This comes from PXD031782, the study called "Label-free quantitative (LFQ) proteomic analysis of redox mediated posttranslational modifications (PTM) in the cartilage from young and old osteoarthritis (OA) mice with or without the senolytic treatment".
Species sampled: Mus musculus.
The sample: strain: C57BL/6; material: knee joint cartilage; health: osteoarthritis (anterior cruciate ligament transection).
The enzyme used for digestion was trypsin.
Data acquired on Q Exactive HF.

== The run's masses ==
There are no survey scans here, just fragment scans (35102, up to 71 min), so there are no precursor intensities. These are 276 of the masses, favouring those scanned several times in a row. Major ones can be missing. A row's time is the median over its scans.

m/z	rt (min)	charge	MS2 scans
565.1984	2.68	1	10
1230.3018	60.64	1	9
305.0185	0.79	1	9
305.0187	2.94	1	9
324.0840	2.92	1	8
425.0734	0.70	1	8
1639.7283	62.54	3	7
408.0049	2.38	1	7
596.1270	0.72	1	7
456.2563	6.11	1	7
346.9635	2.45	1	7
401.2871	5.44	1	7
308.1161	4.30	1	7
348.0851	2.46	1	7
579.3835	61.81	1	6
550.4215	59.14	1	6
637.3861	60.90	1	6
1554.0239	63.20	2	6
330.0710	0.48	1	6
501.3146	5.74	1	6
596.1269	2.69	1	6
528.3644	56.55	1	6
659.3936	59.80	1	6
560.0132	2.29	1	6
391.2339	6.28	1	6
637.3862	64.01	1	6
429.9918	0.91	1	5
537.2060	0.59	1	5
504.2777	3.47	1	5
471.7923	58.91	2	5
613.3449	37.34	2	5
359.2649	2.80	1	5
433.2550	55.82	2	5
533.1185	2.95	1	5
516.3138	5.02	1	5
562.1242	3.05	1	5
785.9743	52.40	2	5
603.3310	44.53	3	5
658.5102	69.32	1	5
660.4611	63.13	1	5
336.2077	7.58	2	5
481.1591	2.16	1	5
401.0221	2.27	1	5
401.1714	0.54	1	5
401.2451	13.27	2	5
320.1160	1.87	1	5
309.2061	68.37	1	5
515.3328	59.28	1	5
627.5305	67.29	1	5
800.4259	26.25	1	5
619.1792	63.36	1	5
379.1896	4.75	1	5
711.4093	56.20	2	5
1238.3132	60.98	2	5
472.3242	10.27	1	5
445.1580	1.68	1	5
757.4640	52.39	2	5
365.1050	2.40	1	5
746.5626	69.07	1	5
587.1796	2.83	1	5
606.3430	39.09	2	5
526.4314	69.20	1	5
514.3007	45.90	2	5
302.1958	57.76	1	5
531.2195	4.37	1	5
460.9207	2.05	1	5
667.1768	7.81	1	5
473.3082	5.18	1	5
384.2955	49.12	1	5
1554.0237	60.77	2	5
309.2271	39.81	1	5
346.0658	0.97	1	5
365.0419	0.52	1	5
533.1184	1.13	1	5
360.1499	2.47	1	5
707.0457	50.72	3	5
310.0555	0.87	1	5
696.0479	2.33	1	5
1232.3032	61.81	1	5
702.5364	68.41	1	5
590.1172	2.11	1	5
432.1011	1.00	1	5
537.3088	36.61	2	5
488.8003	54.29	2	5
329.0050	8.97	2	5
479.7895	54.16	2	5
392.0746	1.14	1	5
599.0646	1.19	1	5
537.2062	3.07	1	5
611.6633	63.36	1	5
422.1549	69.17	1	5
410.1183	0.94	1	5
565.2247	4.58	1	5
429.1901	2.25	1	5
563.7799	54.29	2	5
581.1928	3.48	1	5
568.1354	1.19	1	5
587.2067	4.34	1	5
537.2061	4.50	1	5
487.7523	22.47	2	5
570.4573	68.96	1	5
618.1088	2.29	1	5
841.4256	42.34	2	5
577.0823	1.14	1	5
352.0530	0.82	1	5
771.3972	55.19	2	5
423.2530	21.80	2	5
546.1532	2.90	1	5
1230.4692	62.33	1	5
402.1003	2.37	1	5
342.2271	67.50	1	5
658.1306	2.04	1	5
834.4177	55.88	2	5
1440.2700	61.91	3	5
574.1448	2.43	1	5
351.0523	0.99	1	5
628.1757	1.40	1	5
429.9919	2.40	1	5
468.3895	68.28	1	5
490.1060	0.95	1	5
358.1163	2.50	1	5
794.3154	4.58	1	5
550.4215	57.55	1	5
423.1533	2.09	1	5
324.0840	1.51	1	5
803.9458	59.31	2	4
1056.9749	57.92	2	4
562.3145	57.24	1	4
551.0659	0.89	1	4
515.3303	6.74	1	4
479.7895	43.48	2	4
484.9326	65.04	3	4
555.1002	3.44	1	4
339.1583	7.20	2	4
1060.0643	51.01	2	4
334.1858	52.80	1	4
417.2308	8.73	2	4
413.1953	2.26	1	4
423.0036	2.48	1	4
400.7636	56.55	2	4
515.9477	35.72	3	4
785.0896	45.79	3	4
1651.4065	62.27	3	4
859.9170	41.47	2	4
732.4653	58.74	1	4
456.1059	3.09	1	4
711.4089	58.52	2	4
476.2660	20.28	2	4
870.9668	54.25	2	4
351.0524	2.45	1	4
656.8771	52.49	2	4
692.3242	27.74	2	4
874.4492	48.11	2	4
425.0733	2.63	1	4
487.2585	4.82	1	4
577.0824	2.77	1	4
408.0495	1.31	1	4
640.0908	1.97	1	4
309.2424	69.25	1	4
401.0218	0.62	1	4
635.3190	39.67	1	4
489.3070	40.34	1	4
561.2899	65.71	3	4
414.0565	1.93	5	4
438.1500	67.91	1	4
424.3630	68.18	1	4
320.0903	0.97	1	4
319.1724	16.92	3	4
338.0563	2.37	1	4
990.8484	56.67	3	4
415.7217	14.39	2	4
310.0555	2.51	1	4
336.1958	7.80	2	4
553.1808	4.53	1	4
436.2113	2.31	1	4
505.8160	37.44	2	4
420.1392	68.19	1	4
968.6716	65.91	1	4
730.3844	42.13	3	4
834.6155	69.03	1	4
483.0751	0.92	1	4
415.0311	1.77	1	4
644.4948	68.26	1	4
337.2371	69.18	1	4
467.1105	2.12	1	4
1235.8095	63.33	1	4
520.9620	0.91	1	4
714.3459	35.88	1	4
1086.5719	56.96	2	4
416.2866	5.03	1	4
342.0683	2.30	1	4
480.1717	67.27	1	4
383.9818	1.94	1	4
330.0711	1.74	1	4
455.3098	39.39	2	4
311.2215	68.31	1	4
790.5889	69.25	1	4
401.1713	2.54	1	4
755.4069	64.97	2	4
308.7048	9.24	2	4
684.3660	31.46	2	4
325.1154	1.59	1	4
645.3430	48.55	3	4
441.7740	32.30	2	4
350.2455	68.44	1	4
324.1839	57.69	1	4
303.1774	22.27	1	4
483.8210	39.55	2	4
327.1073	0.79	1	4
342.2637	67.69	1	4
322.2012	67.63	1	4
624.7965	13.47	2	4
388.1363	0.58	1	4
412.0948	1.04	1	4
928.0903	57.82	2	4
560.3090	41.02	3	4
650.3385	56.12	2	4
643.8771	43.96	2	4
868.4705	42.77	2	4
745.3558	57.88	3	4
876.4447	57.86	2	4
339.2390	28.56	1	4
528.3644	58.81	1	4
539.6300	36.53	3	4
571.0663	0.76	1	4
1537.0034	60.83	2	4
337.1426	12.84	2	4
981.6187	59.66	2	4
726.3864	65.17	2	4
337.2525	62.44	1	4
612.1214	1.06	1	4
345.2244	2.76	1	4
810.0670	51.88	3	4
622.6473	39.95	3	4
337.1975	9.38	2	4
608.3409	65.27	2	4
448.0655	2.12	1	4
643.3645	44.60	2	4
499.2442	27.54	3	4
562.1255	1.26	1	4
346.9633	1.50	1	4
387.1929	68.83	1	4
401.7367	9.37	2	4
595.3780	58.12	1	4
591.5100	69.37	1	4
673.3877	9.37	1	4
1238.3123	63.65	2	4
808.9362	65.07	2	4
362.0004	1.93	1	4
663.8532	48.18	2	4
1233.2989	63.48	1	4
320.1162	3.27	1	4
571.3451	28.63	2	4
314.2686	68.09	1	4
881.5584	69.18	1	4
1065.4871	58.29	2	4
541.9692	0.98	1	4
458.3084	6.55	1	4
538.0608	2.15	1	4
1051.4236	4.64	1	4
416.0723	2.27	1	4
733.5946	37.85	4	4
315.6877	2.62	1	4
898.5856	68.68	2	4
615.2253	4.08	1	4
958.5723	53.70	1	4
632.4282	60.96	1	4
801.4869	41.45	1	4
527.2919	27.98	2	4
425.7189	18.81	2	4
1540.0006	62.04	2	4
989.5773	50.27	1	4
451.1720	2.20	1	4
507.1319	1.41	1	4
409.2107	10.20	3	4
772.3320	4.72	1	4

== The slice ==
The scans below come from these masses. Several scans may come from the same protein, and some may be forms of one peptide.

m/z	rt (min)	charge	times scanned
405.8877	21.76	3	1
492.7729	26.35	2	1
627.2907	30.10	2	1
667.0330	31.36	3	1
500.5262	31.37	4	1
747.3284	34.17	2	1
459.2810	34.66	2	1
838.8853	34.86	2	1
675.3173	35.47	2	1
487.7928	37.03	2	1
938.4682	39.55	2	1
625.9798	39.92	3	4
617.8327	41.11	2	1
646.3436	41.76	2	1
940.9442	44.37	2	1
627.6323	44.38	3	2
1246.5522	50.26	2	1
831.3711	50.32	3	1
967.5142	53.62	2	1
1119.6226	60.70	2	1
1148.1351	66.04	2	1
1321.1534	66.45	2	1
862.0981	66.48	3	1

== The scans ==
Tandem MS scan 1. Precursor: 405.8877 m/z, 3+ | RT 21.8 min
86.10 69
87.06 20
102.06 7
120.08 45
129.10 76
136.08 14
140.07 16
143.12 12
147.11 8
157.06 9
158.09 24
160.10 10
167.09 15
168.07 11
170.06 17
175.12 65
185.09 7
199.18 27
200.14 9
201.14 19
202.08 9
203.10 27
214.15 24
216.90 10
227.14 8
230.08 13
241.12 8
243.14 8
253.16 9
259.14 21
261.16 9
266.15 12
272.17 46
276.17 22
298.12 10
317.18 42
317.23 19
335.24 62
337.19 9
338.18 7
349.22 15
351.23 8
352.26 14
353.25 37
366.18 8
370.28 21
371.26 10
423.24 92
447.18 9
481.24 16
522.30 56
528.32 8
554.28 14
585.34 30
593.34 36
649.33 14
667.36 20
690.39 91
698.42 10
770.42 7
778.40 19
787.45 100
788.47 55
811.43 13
Plausible peptides:
1) (cam)-GDAKPPAVFTR: 0.75
2) anything else: 0.25
Source protein: Mast cell protease 4 (Mcpt4, Q3UN88), if the peptide is right
Peak annotations:
ion	m/z
a1	87.06
immonium F	120.08
y1-NH3	158.09
y1	175.12
a2	202.08
b2	230.08
y2-NH3	259.14
internal PPA	266.15
y2	276.17
y6-NH3++	337.19
y3	423.24
y4	522.30
y5	593.34
y6	690.39
y7-NH3	770.42
y7	787.45

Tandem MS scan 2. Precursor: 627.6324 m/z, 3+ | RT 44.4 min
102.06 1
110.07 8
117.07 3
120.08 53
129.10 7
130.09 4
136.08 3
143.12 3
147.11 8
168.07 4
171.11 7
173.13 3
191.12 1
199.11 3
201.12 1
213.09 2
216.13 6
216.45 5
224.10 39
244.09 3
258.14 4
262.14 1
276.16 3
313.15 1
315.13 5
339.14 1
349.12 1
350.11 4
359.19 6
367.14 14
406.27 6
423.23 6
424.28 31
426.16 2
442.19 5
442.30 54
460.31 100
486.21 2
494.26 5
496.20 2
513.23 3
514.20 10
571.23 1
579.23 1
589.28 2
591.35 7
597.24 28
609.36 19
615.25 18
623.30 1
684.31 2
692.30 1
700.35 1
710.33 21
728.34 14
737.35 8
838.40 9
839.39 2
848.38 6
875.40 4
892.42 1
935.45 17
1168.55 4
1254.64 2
Plausible peptides:
1) (cam)-DGHFTLFAPTNEAFEK: 0.65
2) DGH(cam)FTLFAPTNEAFEK: 0.10
3) anything else: 0.25
Source protein: Periostin (Postn, Q62009), if the peptide is right
Peak annotations, assuming the first:
ion	m/z
immonium E	102.06
immonium H	110.07
immonium F	120.08
y1-H2O	129.10
y1-NH3	130.09
y1	147.11
y2-H2O	258.14
y2	276.16
internal PTN	313.15
internal NEA	315.13
a3	339.14
b3-H2O	349.12
b3	367.14
y3	423.23
internal PTNE	442.19
a4	486.21
y4	494.26
b4-H2O	496.20
internal PTNEA	513.23
b4	514.20
b5-H2O	597.24
b5	615.25
y5	623.30
b6-H2O	710.33
b6	728.34
y6	737.35
y7	838.40
b7	875.40
y8	935.45

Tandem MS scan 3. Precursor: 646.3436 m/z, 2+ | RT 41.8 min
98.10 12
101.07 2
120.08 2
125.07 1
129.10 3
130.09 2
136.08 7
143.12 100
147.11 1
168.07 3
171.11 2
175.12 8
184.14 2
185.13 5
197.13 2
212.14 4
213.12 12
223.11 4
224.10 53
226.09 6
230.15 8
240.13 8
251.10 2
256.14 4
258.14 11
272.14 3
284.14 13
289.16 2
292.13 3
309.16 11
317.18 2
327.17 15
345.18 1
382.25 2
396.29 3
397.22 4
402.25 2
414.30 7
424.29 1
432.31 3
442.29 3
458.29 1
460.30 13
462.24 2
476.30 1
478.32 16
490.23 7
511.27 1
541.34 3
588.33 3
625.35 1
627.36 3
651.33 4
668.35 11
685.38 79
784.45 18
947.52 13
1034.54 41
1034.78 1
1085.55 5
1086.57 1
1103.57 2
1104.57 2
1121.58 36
Plausible peptides:
1) (cam)-ISSYVPWINR: 0.85
2) anything else: 0.15
Source protein: Mast cell protease 4 (Mcpt4, Q3UN88)
Peak annotations:
ion	m/z
immonium Y	136.08
a1	143.12
b1	171.11
y1	175.12
internal VP	197.13
internal SY-CO	223.11
a2	230.15
b2-H2O	240.13
internal SY	251.10
internal PW-CO	256.14
b2	258.14
y2-NH3	272.14
internal PW	284.14
y2	289.16
b3-H2O	327.17
b3	345.18
internal PWI	397.22
y3	402.25
b4-H2O	490.23
internal PWIN	511.27
y4	588.33
y5-NH3	668.35
y5	685.38
y6	784.45
y7	947.52
y8	1034.54
y9-H2O	1103.57
y9-H2O M+1	1104.57
y9	1121.58

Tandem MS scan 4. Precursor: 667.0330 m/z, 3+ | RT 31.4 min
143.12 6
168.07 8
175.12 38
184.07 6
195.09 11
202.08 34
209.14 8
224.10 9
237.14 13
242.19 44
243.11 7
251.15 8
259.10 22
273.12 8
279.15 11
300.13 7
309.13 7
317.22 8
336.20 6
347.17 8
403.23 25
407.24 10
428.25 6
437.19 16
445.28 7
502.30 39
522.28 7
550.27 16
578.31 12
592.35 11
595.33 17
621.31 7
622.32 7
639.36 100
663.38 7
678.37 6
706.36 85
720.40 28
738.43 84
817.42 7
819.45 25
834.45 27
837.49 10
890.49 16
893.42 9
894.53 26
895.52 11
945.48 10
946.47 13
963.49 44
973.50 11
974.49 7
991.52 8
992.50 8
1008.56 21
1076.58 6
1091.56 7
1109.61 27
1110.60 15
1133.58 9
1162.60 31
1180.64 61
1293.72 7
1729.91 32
Plausible peptides:
1) (cam)-VIHGNQIATNGVVHVIDR: 0.50
2) VIH(cam)GNQIATNGVVHVIDR: 0.20
3) anything else: 0.30
Source protein: Periostin (Postn, Q62009), if the peptide is right
Peak annotations, assuming the first:
ion	m/z
y1	175.12
internal HG	195.09
internal VH-CO	209.14
internal VH	237.14
a2	242.19
internal NQ	243.11
internal IH	251.15
y2-NH3	273.12
internal GNQ	300.13
internal HGN	309.13
internal VVH	336.20
y3	403.23
b3	407.24
internal HGNQ	437.19
y4	502.30
b5	578.31
y5-NH3	622.32
y5	639.36
a6	678.37
b6	706.36
y6	738.43
b7	819.45
y7	837.49
b8	890.49
y8	894.53
b9	991.52
y9	1008.56
y10	1109.61
b11	1162.60
y11	1180.64
y12	1293.72
y16	1729.91

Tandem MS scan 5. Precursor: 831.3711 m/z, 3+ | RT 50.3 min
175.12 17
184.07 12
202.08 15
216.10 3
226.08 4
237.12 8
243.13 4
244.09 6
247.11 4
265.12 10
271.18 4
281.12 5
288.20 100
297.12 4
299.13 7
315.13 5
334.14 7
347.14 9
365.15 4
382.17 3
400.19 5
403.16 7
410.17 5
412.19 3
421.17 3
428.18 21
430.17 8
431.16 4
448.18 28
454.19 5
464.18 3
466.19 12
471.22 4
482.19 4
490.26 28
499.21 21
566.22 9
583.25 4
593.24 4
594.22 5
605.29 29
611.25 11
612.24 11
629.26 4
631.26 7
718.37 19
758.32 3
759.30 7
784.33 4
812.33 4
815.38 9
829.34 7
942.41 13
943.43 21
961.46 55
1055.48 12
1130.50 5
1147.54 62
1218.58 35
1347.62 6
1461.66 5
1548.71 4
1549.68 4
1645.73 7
Plausible peptides:
1) (cam)-GSYTYFAPSNEAWENLDSDIR: 0.70
2) anything else: 0.30
Source protein: Periostin (Postn, Q62009), if the peptide is right
Peak annotations:
ion	m/z
y1	175.12
b2-H2O	184.07
b2	202.08
internal NE-H2O	226.08
y4-NH3++	237.12
internal NE	244.09
internal YT-H2O	247.11
internal YT	265.12
y2-NH3	271.18
internal PSN-H2O	281.12
y2	288.20
internal NEA-H2O	297.12
internal PSN	299.13
internal NEA	315.13
b3-H2O	347.14
b3	365.15
internal YFA	382.17
internal TYF	412.19
internal PSNE	428.18
internal WEN	430.17
b4-H2O	448.18
b4	466.19
y4	490.26
internal PSNEA	499.21
y5	605.29
b5-H2O	611.25
b5	629.26
y6	718.37
b6-H2O	758.32
y7-NH3	815.38
y8	961.46
y18-H2O++	1055.48
y9-NH3	1130.50
y9	1147.54
y10	1218.58
y11	1347.62
y12	1461.66

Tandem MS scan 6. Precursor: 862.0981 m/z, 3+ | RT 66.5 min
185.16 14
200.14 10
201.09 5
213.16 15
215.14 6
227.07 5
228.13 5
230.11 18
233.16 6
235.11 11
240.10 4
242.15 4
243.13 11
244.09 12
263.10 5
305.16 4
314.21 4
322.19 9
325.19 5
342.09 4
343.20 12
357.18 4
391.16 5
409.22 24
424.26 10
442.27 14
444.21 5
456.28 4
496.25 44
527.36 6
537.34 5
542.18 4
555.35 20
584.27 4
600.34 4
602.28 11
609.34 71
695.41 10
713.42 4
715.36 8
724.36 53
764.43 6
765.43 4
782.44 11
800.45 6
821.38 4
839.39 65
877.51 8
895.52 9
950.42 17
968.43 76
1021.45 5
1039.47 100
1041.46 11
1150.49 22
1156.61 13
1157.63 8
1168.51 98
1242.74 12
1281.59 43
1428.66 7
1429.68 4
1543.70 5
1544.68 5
Plausible peptides:
1) VLTQIGTSIQDFLEAEDDLSSFR: 0.99
Source protein: Periostin (Postn, Q62009)
Peak annotations:
ion	m/z
a2	185.16
internal EA	201.09
b2	213.16
internal LT	215.14
internal TQ	230.11
internal SF	235.11
internal QI	242.15
internal LE	243.13
internal QD	244.09
internal DF	263.10
y2-NH3	305.16
b3	314.21
y2	322.19
internal LTQ-H2O	325.19
internal LTQ	343.20
internal IQD	357.18
internal QDF	391.16
y3	409.22
b4-H2O	424.26
b4	442.27
internal SIQD	444.21
internal LTQI	456.28
y4	496.25
a5	527.36
b5-H2O	537.34
b5	555.35
y5	609.34
b7-H2O	695.41
b7	713.42
y6	724.36
b8-H2O	782.44
b8	800.45
y7-H2O	821.38
y7	839.39
y8-H2O	950.42
y8	968.43
y9-H2O	1021.45
y9	1039.47
y10-H2O	1150.49
b11	1156.61
y10	1168.51
y11	1281.59
y12	1428.66
y13	1543.70

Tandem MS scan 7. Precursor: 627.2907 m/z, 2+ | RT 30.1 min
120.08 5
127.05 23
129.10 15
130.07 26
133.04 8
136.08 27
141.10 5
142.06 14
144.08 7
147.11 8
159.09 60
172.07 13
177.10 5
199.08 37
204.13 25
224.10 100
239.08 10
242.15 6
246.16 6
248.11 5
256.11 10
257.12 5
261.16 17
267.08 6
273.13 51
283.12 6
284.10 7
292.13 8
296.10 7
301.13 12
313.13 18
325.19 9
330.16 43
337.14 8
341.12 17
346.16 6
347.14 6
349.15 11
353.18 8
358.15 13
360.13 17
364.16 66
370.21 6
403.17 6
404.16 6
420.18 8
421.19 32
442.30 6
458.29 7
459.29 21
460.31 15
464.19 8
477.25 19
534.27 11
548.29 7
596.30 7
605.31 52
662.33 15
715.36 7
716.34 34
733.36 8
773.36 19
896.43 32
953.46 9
Plausible peptides:
1) (cam)-NWYQGAIC(cam)GK: 0.85
2) anything else: 0.15
Source protein: Periostin (Postn, Q62009)
Peak annotations:
ion	m/z
y1-H2O	129.10
immonium C(cam)	133.04
immonium Y	136.08
a1	144.08
y1	147.11
immonium W	159.09
b1	172.07
y2	204.13
internal GAI	242.15
internal QGA	257.12
a2	330.16
b2-NH3	341.12
y3-H2O	346.16
y3-NH3	347.14
internal YQG	349.15
b2	358.15
y3	364.16
internal QGAI	370.21
internal YQGA	420.18
y4	477.25
y5	548.29
y6	605.31
y7-NH3	716.34
y7	733.36
y8	896.43

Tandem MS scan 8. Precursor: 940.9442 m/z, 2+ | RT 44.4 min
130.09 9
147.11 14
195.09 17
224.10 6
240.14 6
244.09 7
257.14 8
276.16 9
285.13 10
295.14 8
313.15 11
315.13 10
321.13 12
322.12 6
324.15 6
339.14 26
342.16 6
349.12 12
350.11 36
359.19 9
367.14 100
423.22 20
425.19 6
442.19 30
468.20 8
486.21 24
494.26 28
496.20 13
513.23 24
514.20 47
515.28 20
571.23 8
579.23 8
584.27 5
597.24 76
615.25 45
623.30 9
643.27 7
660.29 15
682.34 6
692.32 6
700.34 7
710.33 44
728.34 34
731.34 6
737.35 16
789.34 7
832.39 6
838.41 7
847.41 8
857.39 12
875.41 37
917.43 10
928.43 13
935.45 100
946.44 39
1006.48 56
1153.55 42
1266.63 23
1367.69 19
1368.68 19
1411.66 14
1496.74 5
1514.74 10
Plausible peptides:
1) (cam)-DGHFTLFAPTNEAFEK: 0.70
2) anything else: 0.30
Source protein: Periostin (Postn, Q62009), if the peptide is right
Peak annotations:
ion	m/z
y1-NH3	130.09
y1	147.11
internal GH	195.09
internal NE	244.09
internal HF-CO	257.14
y2	276.16
internal HF	285.13
internal PTN-H2O	295.14
internal PTN	313.15
internal NEA	315.13
a3	339.14
internal GHF	342.16
b3-H2O	349.12
b3	367.14
y3	423.22
internal PTNE	442.19
a4	486.21
y4	494.26
b4-H2O	496.20
internal PTNEA	513.23
b4	514.20
b5-H2O	597.24
b5	615.25
y5	623.30
internal PTNEAF	660.29
a6	700.34
b6-H2O	710.33
b6	728.34
y6	737.35
a7	847.41
b7-H2O	857.39
b7	875.41
b8-H2O	928.43
y8	935.45
b8	946.44
y9	1006.48
y10	1153.55
y11	1266.63
y12	1367.69
y13-H2O	1496.74
y13	1514.74

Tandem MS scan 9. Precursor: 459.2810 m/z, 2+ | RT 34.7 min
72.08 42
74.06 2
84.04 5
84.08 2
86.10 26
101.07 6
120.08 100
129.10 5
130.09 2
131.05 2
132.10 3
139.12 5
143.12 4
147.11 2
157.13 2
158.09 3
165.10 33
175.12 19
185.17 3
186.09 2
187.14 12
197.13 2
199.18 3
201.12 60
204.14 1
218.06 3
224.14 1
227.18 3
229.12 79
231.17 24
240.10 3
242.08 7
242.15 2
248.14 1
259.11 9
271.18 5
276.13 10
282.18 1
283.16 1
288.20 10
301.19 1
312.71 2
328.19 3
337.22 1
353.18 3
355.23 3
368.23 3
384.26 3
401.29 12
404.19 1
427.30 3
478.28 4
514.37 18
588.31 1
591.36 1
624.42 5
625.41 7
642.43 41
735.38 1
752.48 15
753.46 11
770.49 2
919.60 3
Plausible peptides:
1) FQQLLLR: 0.99
Source protein: 5'-3' exonuclease PLD4 (Pld4, Q8BG07)
Peak annotations:
ion	m/z
immonium Q-NH3	84.04
immonium L/I	86.10
immonium Q	101.07
immonium F	120.08
y1-NH3	158.09
y1	175.12
internal LL-CO	199.18
internal LL	227.18
internal QL	242.15
a2	248.14
b2-NH3	259.11
y2-NH3	271.18
b2	276.13
y2	288.20
internal QLL	355.23
y3-NH3	384.26
y3	401.29
b3	404.19
y4	514.37
y5-NH3	625.41
y5	642.43
y6-NH3	753.46
y6	770.49

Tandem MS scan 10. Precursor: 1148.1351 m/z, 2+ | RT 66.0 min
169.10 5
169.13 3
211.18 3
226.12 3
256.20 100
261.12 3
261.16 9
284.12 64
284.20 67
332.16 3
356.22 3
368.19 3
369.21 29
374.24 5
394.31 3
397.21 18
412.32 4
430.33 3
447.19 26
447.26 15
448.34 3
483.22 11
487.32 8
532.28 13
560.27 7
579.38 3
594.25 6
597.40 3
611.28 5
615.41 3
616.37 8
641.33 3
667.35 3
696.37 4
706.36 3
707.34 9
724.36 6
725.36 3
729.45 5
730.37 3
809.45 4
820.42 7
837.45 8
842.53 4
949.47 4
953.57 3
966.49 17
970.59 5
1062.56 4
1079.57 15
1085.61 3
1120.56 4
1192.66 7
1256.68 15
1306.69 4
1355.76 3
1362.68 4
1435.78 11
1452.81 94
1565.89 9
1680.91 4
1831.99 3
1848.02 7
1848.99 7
Plausible peptides:
1) (cam)-LLYPADIPVGNDQLLELLNK: 0.75
2) anything else: 0.25
Source protein: Periostin (Postn, Q62009), if the peptide is right
Peak annotations:
ion	m/z
internal PA	169.10
a2	256.20
internal YP	261.12
y2	261.16
internal PAD	284.12
b2	284.20
internal YPA	332.16
internal PVGN	368.19
y3	374.24
internal PADI	397.21
internal YPAD	447.19
b3	447.26
internal PVGND	483.22
y4	487.32
internal PVGNDQ	611.28
y5	616.37
y6	729.45
b6	730.37
y7	842.53
y8-NH3	953.57
y8	970.59
y9	1085.61
y11	1256.68
y12	1355.76
y13-NH3	1435.78
y13	1452.81
y14	1565.89
y15	1680.91
y17-NH3	1831.99
y17	1848.99

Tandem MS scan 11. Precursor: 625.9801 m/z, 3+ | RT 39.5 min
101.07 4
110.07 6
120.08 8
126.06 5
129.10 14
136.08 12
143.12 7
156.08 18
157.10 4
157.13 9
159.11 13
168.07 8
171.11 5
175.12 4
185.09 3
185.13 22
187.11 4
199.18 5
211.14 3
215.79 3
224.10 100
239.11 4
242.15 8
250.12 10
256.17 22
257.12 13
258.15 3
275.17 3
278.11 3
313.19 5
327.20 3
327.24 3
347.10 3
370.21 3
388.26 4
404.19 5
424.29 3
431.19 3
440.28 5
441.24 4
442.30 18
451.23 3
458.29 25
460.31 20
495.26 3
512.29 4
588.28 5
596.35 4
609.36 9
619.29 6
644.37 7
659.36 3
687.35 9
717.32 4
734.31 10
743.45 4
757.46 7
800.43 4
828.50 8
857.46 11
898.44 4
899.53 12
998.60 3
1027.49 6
Plausible peptides:
1) KLGC(cam)EVLGVSVDSQFTH: 0.99
Source protein: Peroxiredoxin-2 (Prdx2, Q61171)
Peak annotations:
ion	m/z
immonium Q	101.07
immonium H	110.07
immonium F	120.08
y1	156.08
y2-H2O	239.11
y2	257.12
y3	404.19
b5	588.28
y5	619.29
a6	659.36
b6	687.35
y6	734.31
b7	800.43
b8	857.46

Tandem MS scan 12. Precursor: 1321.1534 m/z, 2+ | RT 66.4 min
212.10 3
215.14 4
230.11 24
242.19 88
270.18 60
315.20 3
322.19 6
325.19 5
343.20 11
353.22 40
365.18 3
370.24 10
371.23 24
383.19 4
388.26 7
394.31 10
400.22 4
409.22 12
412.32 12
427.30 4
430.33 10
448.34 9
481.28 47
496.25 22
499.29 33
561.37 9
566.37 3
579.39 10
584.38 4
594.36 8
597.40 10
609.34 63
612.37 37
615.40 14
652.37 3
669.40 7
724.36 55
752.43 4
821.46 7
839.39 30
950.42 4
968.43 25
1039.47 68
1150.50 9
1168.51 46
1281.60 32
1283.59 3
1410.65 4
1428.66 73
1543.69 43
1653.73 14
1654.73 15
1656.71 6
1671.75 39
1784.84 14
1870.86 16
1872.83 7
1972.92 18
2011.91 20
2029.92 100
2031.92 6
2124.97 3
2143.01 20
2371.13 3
Against scan 6, this peptide measures about 57.02 Da heavier. Recurring here: scan 6's y6, y7, y8, y9, y10, y11, y12 and y13. Moved by the same mass: scan 6's b2 to 270.18, b3 to 371.23, b4 to 499.29, b5 to 612.37.
Plausible peptides:
1) (cam)-VLTQIGTSIQDFLEAEDDLSSFR: 0.70
2) anything else: 0.30
Source protein: Periostin (Postn, Q62009), if the peptide is right
Peak annotations:
ion	m/z
internal TQ-H2O	212.10
internal LT	215.14
internal TQ	230.11
a2	242.19
b2	270.18
y2	322.19
internal LTQ-H2O	325.19
internal LTQ	343.20
b3-H2O	353.22
b3	371.23
internal TQIG	400.22
y3	409.22
b4-H2O	481.28
y4	496.25
b4	499.29
a5	584.38
b5-H2O	594.36
y5	609.34
b5	612.37
b6-NH3	652.37
b6	669.40
y6	724.36
b7-H2O	752.43
y7	839.39
y8-H2O	950.42
y8	968.43
y9	1039.47
y10-H2O	1150.50
y10	1168.51
y11	1281.60
y12-H2O	1410.65
y12	1428.66
y13	1543.69
y14-H2O	1653.73
y14-NH3	1654.73
y14	1671.75
y15	1784.84
y17	1972.92
y18-H2O	2011.91
y18	2029.92
y19	2143.01

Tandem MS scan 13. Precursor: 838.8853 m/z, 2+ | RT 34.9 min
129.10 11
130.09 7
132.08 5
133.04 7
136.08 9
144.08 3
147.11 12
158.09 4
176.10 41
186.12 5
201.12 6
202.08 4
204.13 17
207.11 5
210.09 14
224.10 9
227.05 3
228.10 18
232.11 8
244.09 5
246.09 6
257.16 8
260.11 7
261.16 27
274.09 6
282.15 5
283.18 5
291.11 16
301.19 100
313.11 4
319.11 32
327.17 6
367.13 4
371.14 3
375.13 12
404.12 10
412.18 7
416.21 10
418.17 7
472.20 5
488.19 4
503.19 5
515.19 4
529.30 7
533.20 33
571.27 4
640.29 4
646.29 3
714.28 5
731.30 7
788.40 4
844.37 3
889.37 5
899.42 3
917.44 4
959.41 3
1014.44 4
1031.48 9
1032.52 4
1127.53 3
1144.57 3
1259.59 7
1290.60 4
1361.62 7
Plausible peptides:
1) (cam)-TC(cam)VDINEC(cam)VLDPGK: 0.90
Source protein: Fibrillin-1 (Fbn1, Q61554)
Peak annotations:
ion	m/z
y1-H2O	129.10
y1-NH3	130.09
immonium C(cam)	133.04
y1	147.11
y2-H2O	186.12
y2	204.13
internal C(cam)V-CO	232.11
internal NE	244.09
internal C(cam)V	260.11
y3-H2O	283.18
a2	291.11
y3	301.19
b2	319.11
internal C(cam)VD	375.13
internal NEC(cam)	404.12
y4	416.21
b3	418.17
internal DINE	472.20
internal NEC(cam)V	503.19
b4-H2O	515.19
y5	529.30
b4	533.20
b5	646.29
y7	788.40
b7	889.37
y8-H2O	899.42
y8	917.44
y9	1031.48
y10	1144.57
y11	1259.59

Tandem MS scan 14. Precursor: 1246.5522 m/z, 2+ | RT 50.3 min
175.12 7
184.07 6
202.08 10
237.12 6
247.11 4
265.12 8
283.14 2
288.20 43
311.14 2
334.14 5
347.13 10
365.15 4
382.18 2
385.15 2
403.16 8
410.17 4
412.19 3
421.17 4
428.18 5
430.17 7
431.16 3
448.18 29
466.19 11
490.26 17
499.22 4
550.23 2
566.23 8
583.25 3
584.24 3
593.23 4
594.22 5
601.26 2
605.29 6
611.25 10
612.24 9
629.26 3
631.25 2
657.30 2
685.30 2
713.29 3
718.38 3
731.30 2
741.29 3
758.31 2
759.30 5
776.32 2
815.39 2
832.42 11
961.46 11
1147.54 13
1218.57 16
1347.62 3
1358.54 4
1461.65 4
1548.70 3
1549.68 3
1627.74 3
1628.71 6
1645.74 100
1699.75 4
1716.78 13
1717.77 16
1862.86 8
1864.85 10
Plausible peptides:
1) (cam)-GSYTYFAPSNEAWENLDSDIR: 0.65
2) anything else: 0.35
Source protein: Periostin (Postn, Q62009), if the peptide is right
Peak annotations:
ion	m/z
y1	175.12
b2-H2O	184.07
b2	202.08
internal YT-CO	237.12
internal YT-H2O	247.11
internal YT	265.12
internal YF-CO	283.14
y2	288.20
internal YF	311.14
b3-H2O	347.13
b3	365.15
internal YFA	382.18
internal YTY-H2O	410.17
internal YTY	428.18
internal WEN	430.17
b4-H2O	448.18
b4	466.19
y4	490.26
internal PSNEA	499.22
a5	601.26
y5	605.29
b5-H2O	611.25
b5	629.26
internal PSNEAW	685.30
y6	718.38
b6-H2O	758.31
b6	776.32
y7-NH3	815.39
y7	832.42
y8	961.46
y9	1147.54
y10	1218.57
y11	1347.62
y13	1548.70
y14-H2O	1627.74
y14-NH3	1628.71
y14	1645.74
y15-NH3	1699.75
y15	1716.78

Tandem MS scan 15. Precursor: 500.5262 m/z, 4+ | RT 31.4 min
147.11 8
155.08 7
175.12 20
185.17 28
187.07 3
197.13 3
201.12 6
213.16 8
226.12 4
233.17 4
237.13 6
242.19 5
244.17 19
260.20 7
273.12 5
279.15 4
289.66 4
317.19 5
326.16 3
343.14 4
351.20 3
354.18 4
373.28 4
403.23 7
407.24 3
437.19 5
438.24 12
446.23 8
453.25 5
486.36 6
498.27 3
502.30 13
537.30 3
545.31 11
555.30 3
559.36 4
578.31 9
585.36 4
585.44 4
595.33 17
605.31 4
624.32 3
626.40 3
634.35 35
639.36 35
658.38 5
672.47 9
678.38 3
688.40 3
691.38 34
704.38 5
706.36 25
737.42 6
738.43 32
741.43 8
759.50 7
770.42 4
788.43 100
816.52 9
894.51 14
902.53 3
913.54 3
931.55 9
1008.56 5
Plausible peptides:
1) (cam)-VIHGNQIATNGVVHVIDR: 0.50
2) VIH(cam)GNQIATNGVVHVIDR: 0.20
3) anything else: 0.30
Source protein: Periostin (Postn, Q62009), if the peptide is right
Peak annotations, assuming the first:
ion	m/z
y1	175.12
internal VI-CO	185.17
internal VI	213.16
internal VH	237.13
a2	242.19
y2-NH3	273.12
b5++	289.66
y3	403.23
b3	407.24
internal HGNQ	437.19
y4	502.30
y10++	555.30
b5	578.31
y5	639.36
b6	706.36
y6	738.43
y8	894.51
y9	1008.56

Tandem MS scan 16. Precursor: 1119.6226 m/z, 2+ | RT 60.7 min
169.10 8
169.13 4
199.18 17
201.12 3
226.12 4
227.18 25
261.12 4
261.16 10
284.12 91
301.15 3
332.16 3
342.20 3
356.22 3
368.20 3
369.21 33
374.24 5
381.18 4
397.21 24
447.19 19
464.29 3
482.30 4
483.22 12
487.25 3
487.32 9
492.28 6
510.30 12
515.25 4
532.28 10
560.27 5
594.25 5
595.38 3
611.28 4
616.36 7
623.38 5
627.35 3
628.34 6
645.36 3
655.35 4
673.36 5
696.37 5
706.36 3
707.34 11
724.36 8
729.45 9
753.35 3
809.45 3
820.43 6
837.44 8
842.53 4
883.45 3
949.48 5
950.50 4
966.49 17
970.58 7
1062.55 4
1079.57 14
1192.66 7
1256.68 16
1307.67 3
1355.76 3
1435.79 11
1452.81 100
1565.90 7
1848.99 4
Plausible peptides:
1) LLYPADIPVGNDQLLELLNK: 0.99
Source protein: Periostin (Postn, Q62009)
Peak annotations:
ion	m/z
a2	199.18
b2	227.18
y2	261.16
internal PAD	284.12
internal YPA	332.16
internal LLE	356.22
internal PVGN	368.20
y3	374.24
internal PADI	397.21
internal YPAD	447.19
internal PVGND	483.22
y4	487.32
internal PVGNDQ	611.28
y5	616.36
a6	645.36
b6-H2O	655.35
b6	673.36
y6	729.45
y7	842.53
y8	970.58
y11	1256.68
y12	1355.76
y13-NH3	1435.79
y13	1452.81
y14	1565.90
y17	1848.99

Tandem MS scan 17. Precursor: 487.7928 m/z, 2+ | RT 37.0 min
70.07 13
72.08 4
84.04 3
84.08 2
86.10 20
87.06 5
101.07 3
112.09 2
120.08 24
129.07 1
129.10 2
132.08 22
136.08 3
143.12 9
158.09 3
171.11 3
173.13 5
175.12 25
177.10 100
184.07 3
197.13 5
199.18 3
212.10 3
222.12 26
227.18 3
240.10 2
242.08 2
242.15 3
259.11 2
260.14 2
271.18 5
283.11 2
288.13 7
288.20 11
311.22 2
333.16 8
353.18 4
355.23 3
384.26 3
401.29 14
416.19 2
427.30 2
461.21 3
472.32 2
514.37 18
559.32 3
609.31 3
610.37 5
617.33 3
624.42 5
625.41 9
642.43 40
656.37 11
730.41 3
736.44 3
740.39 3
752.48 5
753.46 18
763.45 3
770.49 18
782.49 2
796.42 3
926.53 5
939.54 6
Relative to scan 9, this peptide measures about 57.02 Da heavier. The peaks in common include that scan's y1, y2, y3, y4, y5 and y6. Moved by the same mass: that scan's b2 to 333.16, b3 to 461.21.
Plausible peptides:
1) (cam)-FQQLLLR: 0.85
2) anything else: 0.15
Source protein: 5'-3' exonuclease PLD4 (Pld4, Q8BG07)
Peak annotations:
ion	m/z
immonium Q-NH3	84.04
immonium L/I	86.10
immonium Q	101.07
immonium R-NH3	112.09
immonium F	120.08
y1-NH3	158.09
y1	175.12
a1	177.10
internal LL-CO	199.18
internal LL	227.18
internal QL	242.15
y2-NH3	271.18
y2	288.20
b2	333.16
internal QLL	355.23
y3-NH3	384.26
y3	401.29
b3	461.21
y4	514.37
y5-NH3	625.41
y5	642.43
y6-NH3	753.46
y6	770.49

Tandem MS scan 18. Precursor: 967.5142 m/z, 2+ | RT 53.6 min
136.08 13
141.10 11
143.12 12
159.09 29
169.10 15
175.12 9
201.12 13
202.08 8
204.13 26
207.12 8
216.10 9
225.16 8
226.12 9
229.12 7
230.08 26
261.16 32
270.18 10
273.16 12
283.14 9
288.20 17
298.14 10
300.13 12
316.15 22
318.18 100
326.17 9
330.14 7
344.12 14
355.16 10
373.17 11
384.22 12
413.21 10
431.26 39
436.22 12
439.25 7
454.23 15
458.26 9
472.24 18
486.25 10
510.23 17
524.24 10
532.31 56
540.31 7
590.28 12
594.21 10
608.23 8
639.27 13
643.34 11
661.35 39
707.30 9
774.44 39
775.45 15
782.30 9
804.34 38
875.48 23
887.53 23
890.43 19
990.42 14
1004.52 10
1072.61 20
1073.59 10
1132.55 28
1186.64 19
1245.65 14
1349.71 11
Plausible peptides: no reliable match

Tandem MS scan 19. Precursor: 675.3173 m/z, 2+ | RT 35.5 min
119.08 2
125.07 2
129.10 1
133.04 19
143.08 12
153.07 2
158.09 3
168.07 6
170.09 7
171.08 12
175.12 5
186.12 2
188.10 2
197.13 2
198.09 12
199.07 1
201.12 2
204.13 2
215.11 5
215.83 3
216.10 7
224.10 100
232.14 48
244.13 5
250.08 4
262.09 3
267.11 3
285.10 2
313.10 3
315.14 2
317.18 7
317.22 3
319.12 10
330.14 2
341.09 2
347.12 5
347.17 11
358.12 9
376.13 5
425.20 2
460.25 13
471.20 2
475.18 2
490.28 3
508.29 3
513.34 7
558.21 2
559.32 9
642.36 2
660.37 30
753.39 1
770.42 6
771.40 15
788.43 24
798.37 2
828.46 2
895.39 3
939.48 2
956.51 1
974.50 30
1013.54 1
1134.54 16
Plausible peptides:
1) (cam)-GTC(cam)WQTVIDGR: 0.70
2) anything else: 0.30
Source protein: Fibrillin-1 (Fbn1, Q61554), if the peptide is right
Peak annotations:
ion	m/z
immonium C(cam)	133.04
y1-NH3	158.09
y1	175.12
a2	188.10
b2-H2O	198.09
internal TV	201.12
y2-NH3	215.11
b2	216.10
y2	232.14
internal TC(cam)	262.09
internal WQ	315.14
internal C(cam)W-CO	319.12
internal C(cam)W	347.12
y3	347.17
b3-H2O	358.12
b3	376.13
y4	460.25
internal C(cam)WQ	475.18
y5	559.32
y6-H2O	642.36
y6	660.37
y7-H2O	770.42
y7-NH3	771.40
y7	788.43
y8	974.50
y9	1134.54

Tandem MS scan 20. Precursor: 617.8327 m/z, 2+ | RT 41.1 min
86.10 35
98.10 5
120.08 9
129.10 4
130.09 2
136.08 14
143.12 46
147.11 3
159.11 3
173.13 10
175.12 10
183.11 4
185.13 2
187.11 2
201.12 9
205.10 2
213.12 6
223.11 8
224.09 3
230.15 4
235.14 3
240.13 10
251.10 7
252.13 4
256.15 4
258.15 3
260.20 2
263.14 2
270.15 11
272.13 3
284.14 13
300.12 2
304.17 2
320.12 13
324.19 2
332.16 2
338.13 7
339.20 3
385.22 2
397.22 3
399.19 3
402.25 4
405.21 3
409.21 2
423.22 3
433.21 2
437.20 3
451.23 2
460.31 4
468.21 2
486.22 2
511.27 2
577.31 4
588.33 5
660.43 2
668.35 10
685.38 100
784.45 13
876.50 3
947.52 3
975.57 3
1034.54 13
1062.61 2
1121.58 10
Compared with scan 3, the neutral mass is about 57.02 Da lighter. Recurring here: that scan's y1, y3, y4, y5, y6, y7, y8 and y9. Moved by the same mass: scan 3's b2 to 201.12.
Plausible peptides:
1) ISSYVPWINR: 0.99
Source protein: Mast cell protease 4 (Mcpt4, Q3UN88)
Peak annotations:
ion	m/z
immonium L/I	86.10
immonium Y	136.08
a2	173.13
y1	175.12
b2-H2O	183.11
b2	201.12
internal SY-CO	223.11
internal YV-CO	235.14
internal SY	251.10
internal PW-CO	256.15
internal YV	263.14
b3-H2O	270.15
y2-NH3	272.13
internal PW	284.14
internal SSY-H2O	320.12
internal SSY	338.13
y3-NH3	385.22
internal PWI	397.22
y3	402.25
b4-H2O	433.21
internal SSYV	437.20
internal PWIN	511.27
y4	588.33
y5-NH3	668.35
y5	685.38
y6	784.45
y7	947.52
y8	1034.54
y9	1121.58

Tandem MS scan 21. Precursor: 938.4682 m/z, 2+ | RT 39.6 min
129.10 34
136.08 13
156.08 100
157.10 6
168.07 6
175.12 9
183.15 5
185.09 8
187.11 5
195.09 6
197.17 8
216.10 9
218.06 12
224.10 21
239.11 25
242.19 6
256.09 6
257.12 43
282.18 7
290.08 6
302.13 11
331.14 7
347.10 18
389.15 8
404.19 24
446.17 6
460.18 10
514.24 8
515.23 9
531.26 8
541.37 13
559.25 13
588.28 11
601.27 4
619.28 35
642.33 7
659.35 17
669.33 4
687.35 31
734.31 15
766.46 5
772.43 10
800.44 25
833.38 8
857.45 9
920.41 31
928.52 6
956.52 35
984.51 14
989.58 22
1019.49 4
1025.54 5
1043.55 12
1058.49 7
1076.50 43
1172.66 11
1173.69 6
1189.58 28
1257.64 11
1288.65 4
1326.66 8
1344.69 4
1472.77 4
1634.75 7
The same neutral mass as scan 11, at another charge and at about the same time. Shared peaks include scan 11's b6, b7, b8, y1, y2, y3, y5 and y6.
Plausible peptides:
1) KLGC(cam)EVLGVSVDSQFTH: 0.99
Source protein: Peroxiredoxin-2 (Prdx2, Q61171)
Peak annotations:
ion	m/z
internal GV-CO	129.10
y1	156.08
internal GV	157.10
internal VS	187.11
internal SQ	216.10
internal GC(cam)	218.06
y2-H2O	239.11
b2	242.19
y2	257.12
b3-NH3	282.18
internal C(cam)E	290.08
internal SVD	302.13
internal GC(cam)E	347.10
internal C(cam)EV	389.15
y3	404.19
internal LGC(cam)E	460.18
y4-H2O	514.24
y4-NH3	515.23
b5	588.28
y5-H2O	601.27
y5	619.28
a6	659.35
b6-H2O	669.33
b6	687.35
y6	734.31
a7	772.43
b7	800.44
y7	833.38
b8	857.45
y8	920.41
b9	956.52
y9	1019.49
b10-H2O	1025.54
b10	1043.55
y10-H2O	1058.49
y10	1076.50
y11	1189.58
b12	1257.64
y12	1288.65
b13-H2O	1326.66
b13	1344.69
y15	1634.75

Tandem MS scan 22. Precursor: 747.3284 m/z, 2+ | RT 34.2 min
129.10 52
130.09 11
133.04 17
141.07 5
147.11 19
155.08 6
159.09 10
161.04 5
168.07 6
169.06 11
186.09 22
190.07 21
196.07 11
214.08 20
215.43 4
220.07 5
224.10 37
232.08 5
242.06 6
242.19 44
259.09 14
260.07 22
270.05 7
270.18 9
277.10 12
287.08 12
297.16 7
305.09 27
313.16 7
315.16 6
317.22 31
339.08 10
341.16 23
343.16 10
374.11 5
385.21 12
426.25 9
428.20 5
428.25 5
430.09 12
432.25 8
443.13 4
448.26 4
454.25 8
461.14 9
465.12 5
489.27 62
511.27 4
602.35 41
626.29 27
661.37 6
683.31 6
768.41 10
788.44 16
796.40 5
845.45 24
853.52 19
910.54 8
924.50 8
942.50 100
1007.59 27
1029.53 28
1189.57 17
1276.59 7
Plausible peptides:
1) (cam)-C(cam)SC(cam)SPGWIGDGIK: 0.70
2) anything else: 0.30
Source protein: Fibrillin-1 (Fbn1, Q61554), if the peptide is right
Peak annotations:
ion	m/z
y1-H2O	129.10
y1-NH3	130.09
immonium C(cam)	133.04
y1	147.11
internal PG	155.08
immonium W	159.09
a1	190.07
y2-H2O	242.19
a2	277.10
b2-H2O	287.08
b2	305.09
y3	317.22
internal PGW	341.16
internal IGDG	343.16
y4	432.25
internal PGWI	454.25
b3	465.12
y5	489.27
internal PGWIG	511.27
y6	602.35
internal PGWIGD	626.29
y7	788.44
y8	845.45
y9-H2O	924.50
y9	942.50
y10	1029.53
y11	1189.57
y12	1276.59

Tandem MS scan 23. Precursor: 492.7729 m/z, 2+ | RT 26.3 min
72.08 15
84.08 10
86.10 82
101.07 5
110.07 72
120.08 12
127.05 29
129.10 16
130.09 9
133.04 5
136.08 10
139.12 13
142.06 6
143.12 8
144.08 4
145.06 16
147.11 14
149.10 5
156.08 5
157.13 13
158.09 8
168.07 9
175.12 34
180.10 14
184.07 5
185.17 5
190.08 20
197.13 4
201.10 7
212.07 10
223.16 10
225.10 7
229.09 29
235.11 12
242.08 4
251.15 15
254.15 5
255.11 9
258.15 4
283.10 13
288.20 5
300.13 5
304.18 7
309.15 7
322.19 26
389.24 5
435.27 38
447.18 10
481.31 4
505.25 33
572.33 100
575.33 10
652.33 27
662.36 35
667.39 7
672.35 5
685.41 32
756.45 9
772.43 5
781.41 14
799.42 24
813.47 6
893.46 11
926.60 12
Plausible peptides:
1) (cam)-NGAIHIFR: 0.85
2) anything else: 0.15
Source protein: Periostin (Postn, Q62009)
Peak annotations:
ion	m/z
immonium L/I	86.10
immonium H	110.07
immonium F	120.08
a1	144.08
y1-NH3	158.09
y1	175.12
a2	201.10
b2-NH3	212.07
internal IH-CO	223.16
b2	229.09
internal IH	251.15
b3-NH3	283.10
b3	300.13
y2-H2O	304.18
y2	322.19
y3	435.27
y4	572.33
y5	685.41
y6	756.45
y7	813.47

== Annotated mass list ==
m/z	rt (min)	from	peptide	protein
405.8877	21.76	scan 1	(cam)-GDAKPPAVFTR (uncertain)	Mcpt4, if the peptide is right
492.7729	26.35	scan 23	(cam)-NGAIHIFR	Postn
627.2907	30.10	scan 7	(cam)-NWYQGAIC(cam)GK	Postn
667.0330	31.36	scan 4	(cam)-VIHGNQIATNGVVHVIDR (uncertain)	Postn, if the peptide is right
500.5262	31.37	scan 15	(cam)-VIHGNQIATNGVVHVIDR (uncertain)	Postn, if the peptide is right
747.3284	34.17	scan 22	(cam)-C(cam)SC(cam)SPGWIGDGIK (uncertain)	Fbn1, if the peptide is right
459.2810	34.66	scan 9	FQQLLLR	Pld4
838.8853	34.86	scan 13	(cam)-TC(cam)VDINEC(cam)VLDPGK	Fbn1
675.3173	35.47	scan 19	(cam)-GTC(cam)WQTVIDGR (uncertain)	Fbn1, if the peptide is right
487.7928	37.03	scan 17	(cam)-FQQLLLR	Pld4
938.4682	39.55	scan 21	KLGC(cam)EVLGVSVDSQFTH	Prdx2
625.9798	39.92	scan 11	KLGC(cam)EVLGVSVDSQFTH	Prdx2
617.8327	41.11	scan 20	ISSYVPWINR	Mcpt4
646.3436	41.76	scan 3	(cam)-ISSYVPWINR	Mcpt4
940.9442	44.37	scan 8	(cam)-DGHFTLFAPTNEAFEK (uncertain)	Postn, if the peptide is right
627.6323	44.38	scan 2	(cam)-DGHFTLFAPTNEAFEK (uncertain)	Postn, if the peptide is right
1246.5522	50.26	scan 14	(cam)-GSYTYFAPSNEAWENLDSDIR (uncertain)	Postn, if the peptide is right
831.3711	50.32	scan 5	(cam)-GSYTYFAPSNEAWENLDSDIR (uncertain)	Postn, if the peptide is right
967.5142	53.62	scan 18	unlabelled	-
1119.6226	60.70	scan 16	LLYPADIPVGNDQLLELLNK	Postn
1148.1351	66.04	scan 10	(cam)-LLYPADIPVGNDQLLELLNK (uncertain)	Postn, if the peptide is right
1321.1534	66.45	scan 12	(cam)-VLTQIGTSIQDFLEAEDDLSSFR (uncertain)	Postn, if the peptide is right
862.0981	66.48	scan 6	VLTQIGTSIQDFLEAEDDLSSFR	Postn

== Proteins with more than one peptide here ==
- Scans 6, 7, 16 and 23: 4 peptides of Periostin (Postn, Q62009). These scans cover residues 64-73, 231-253, 484-491 and 629-648 of its 838 residues. Scans 2, 4, 5, 8, 10, 12, 14 and 15 may belong here too.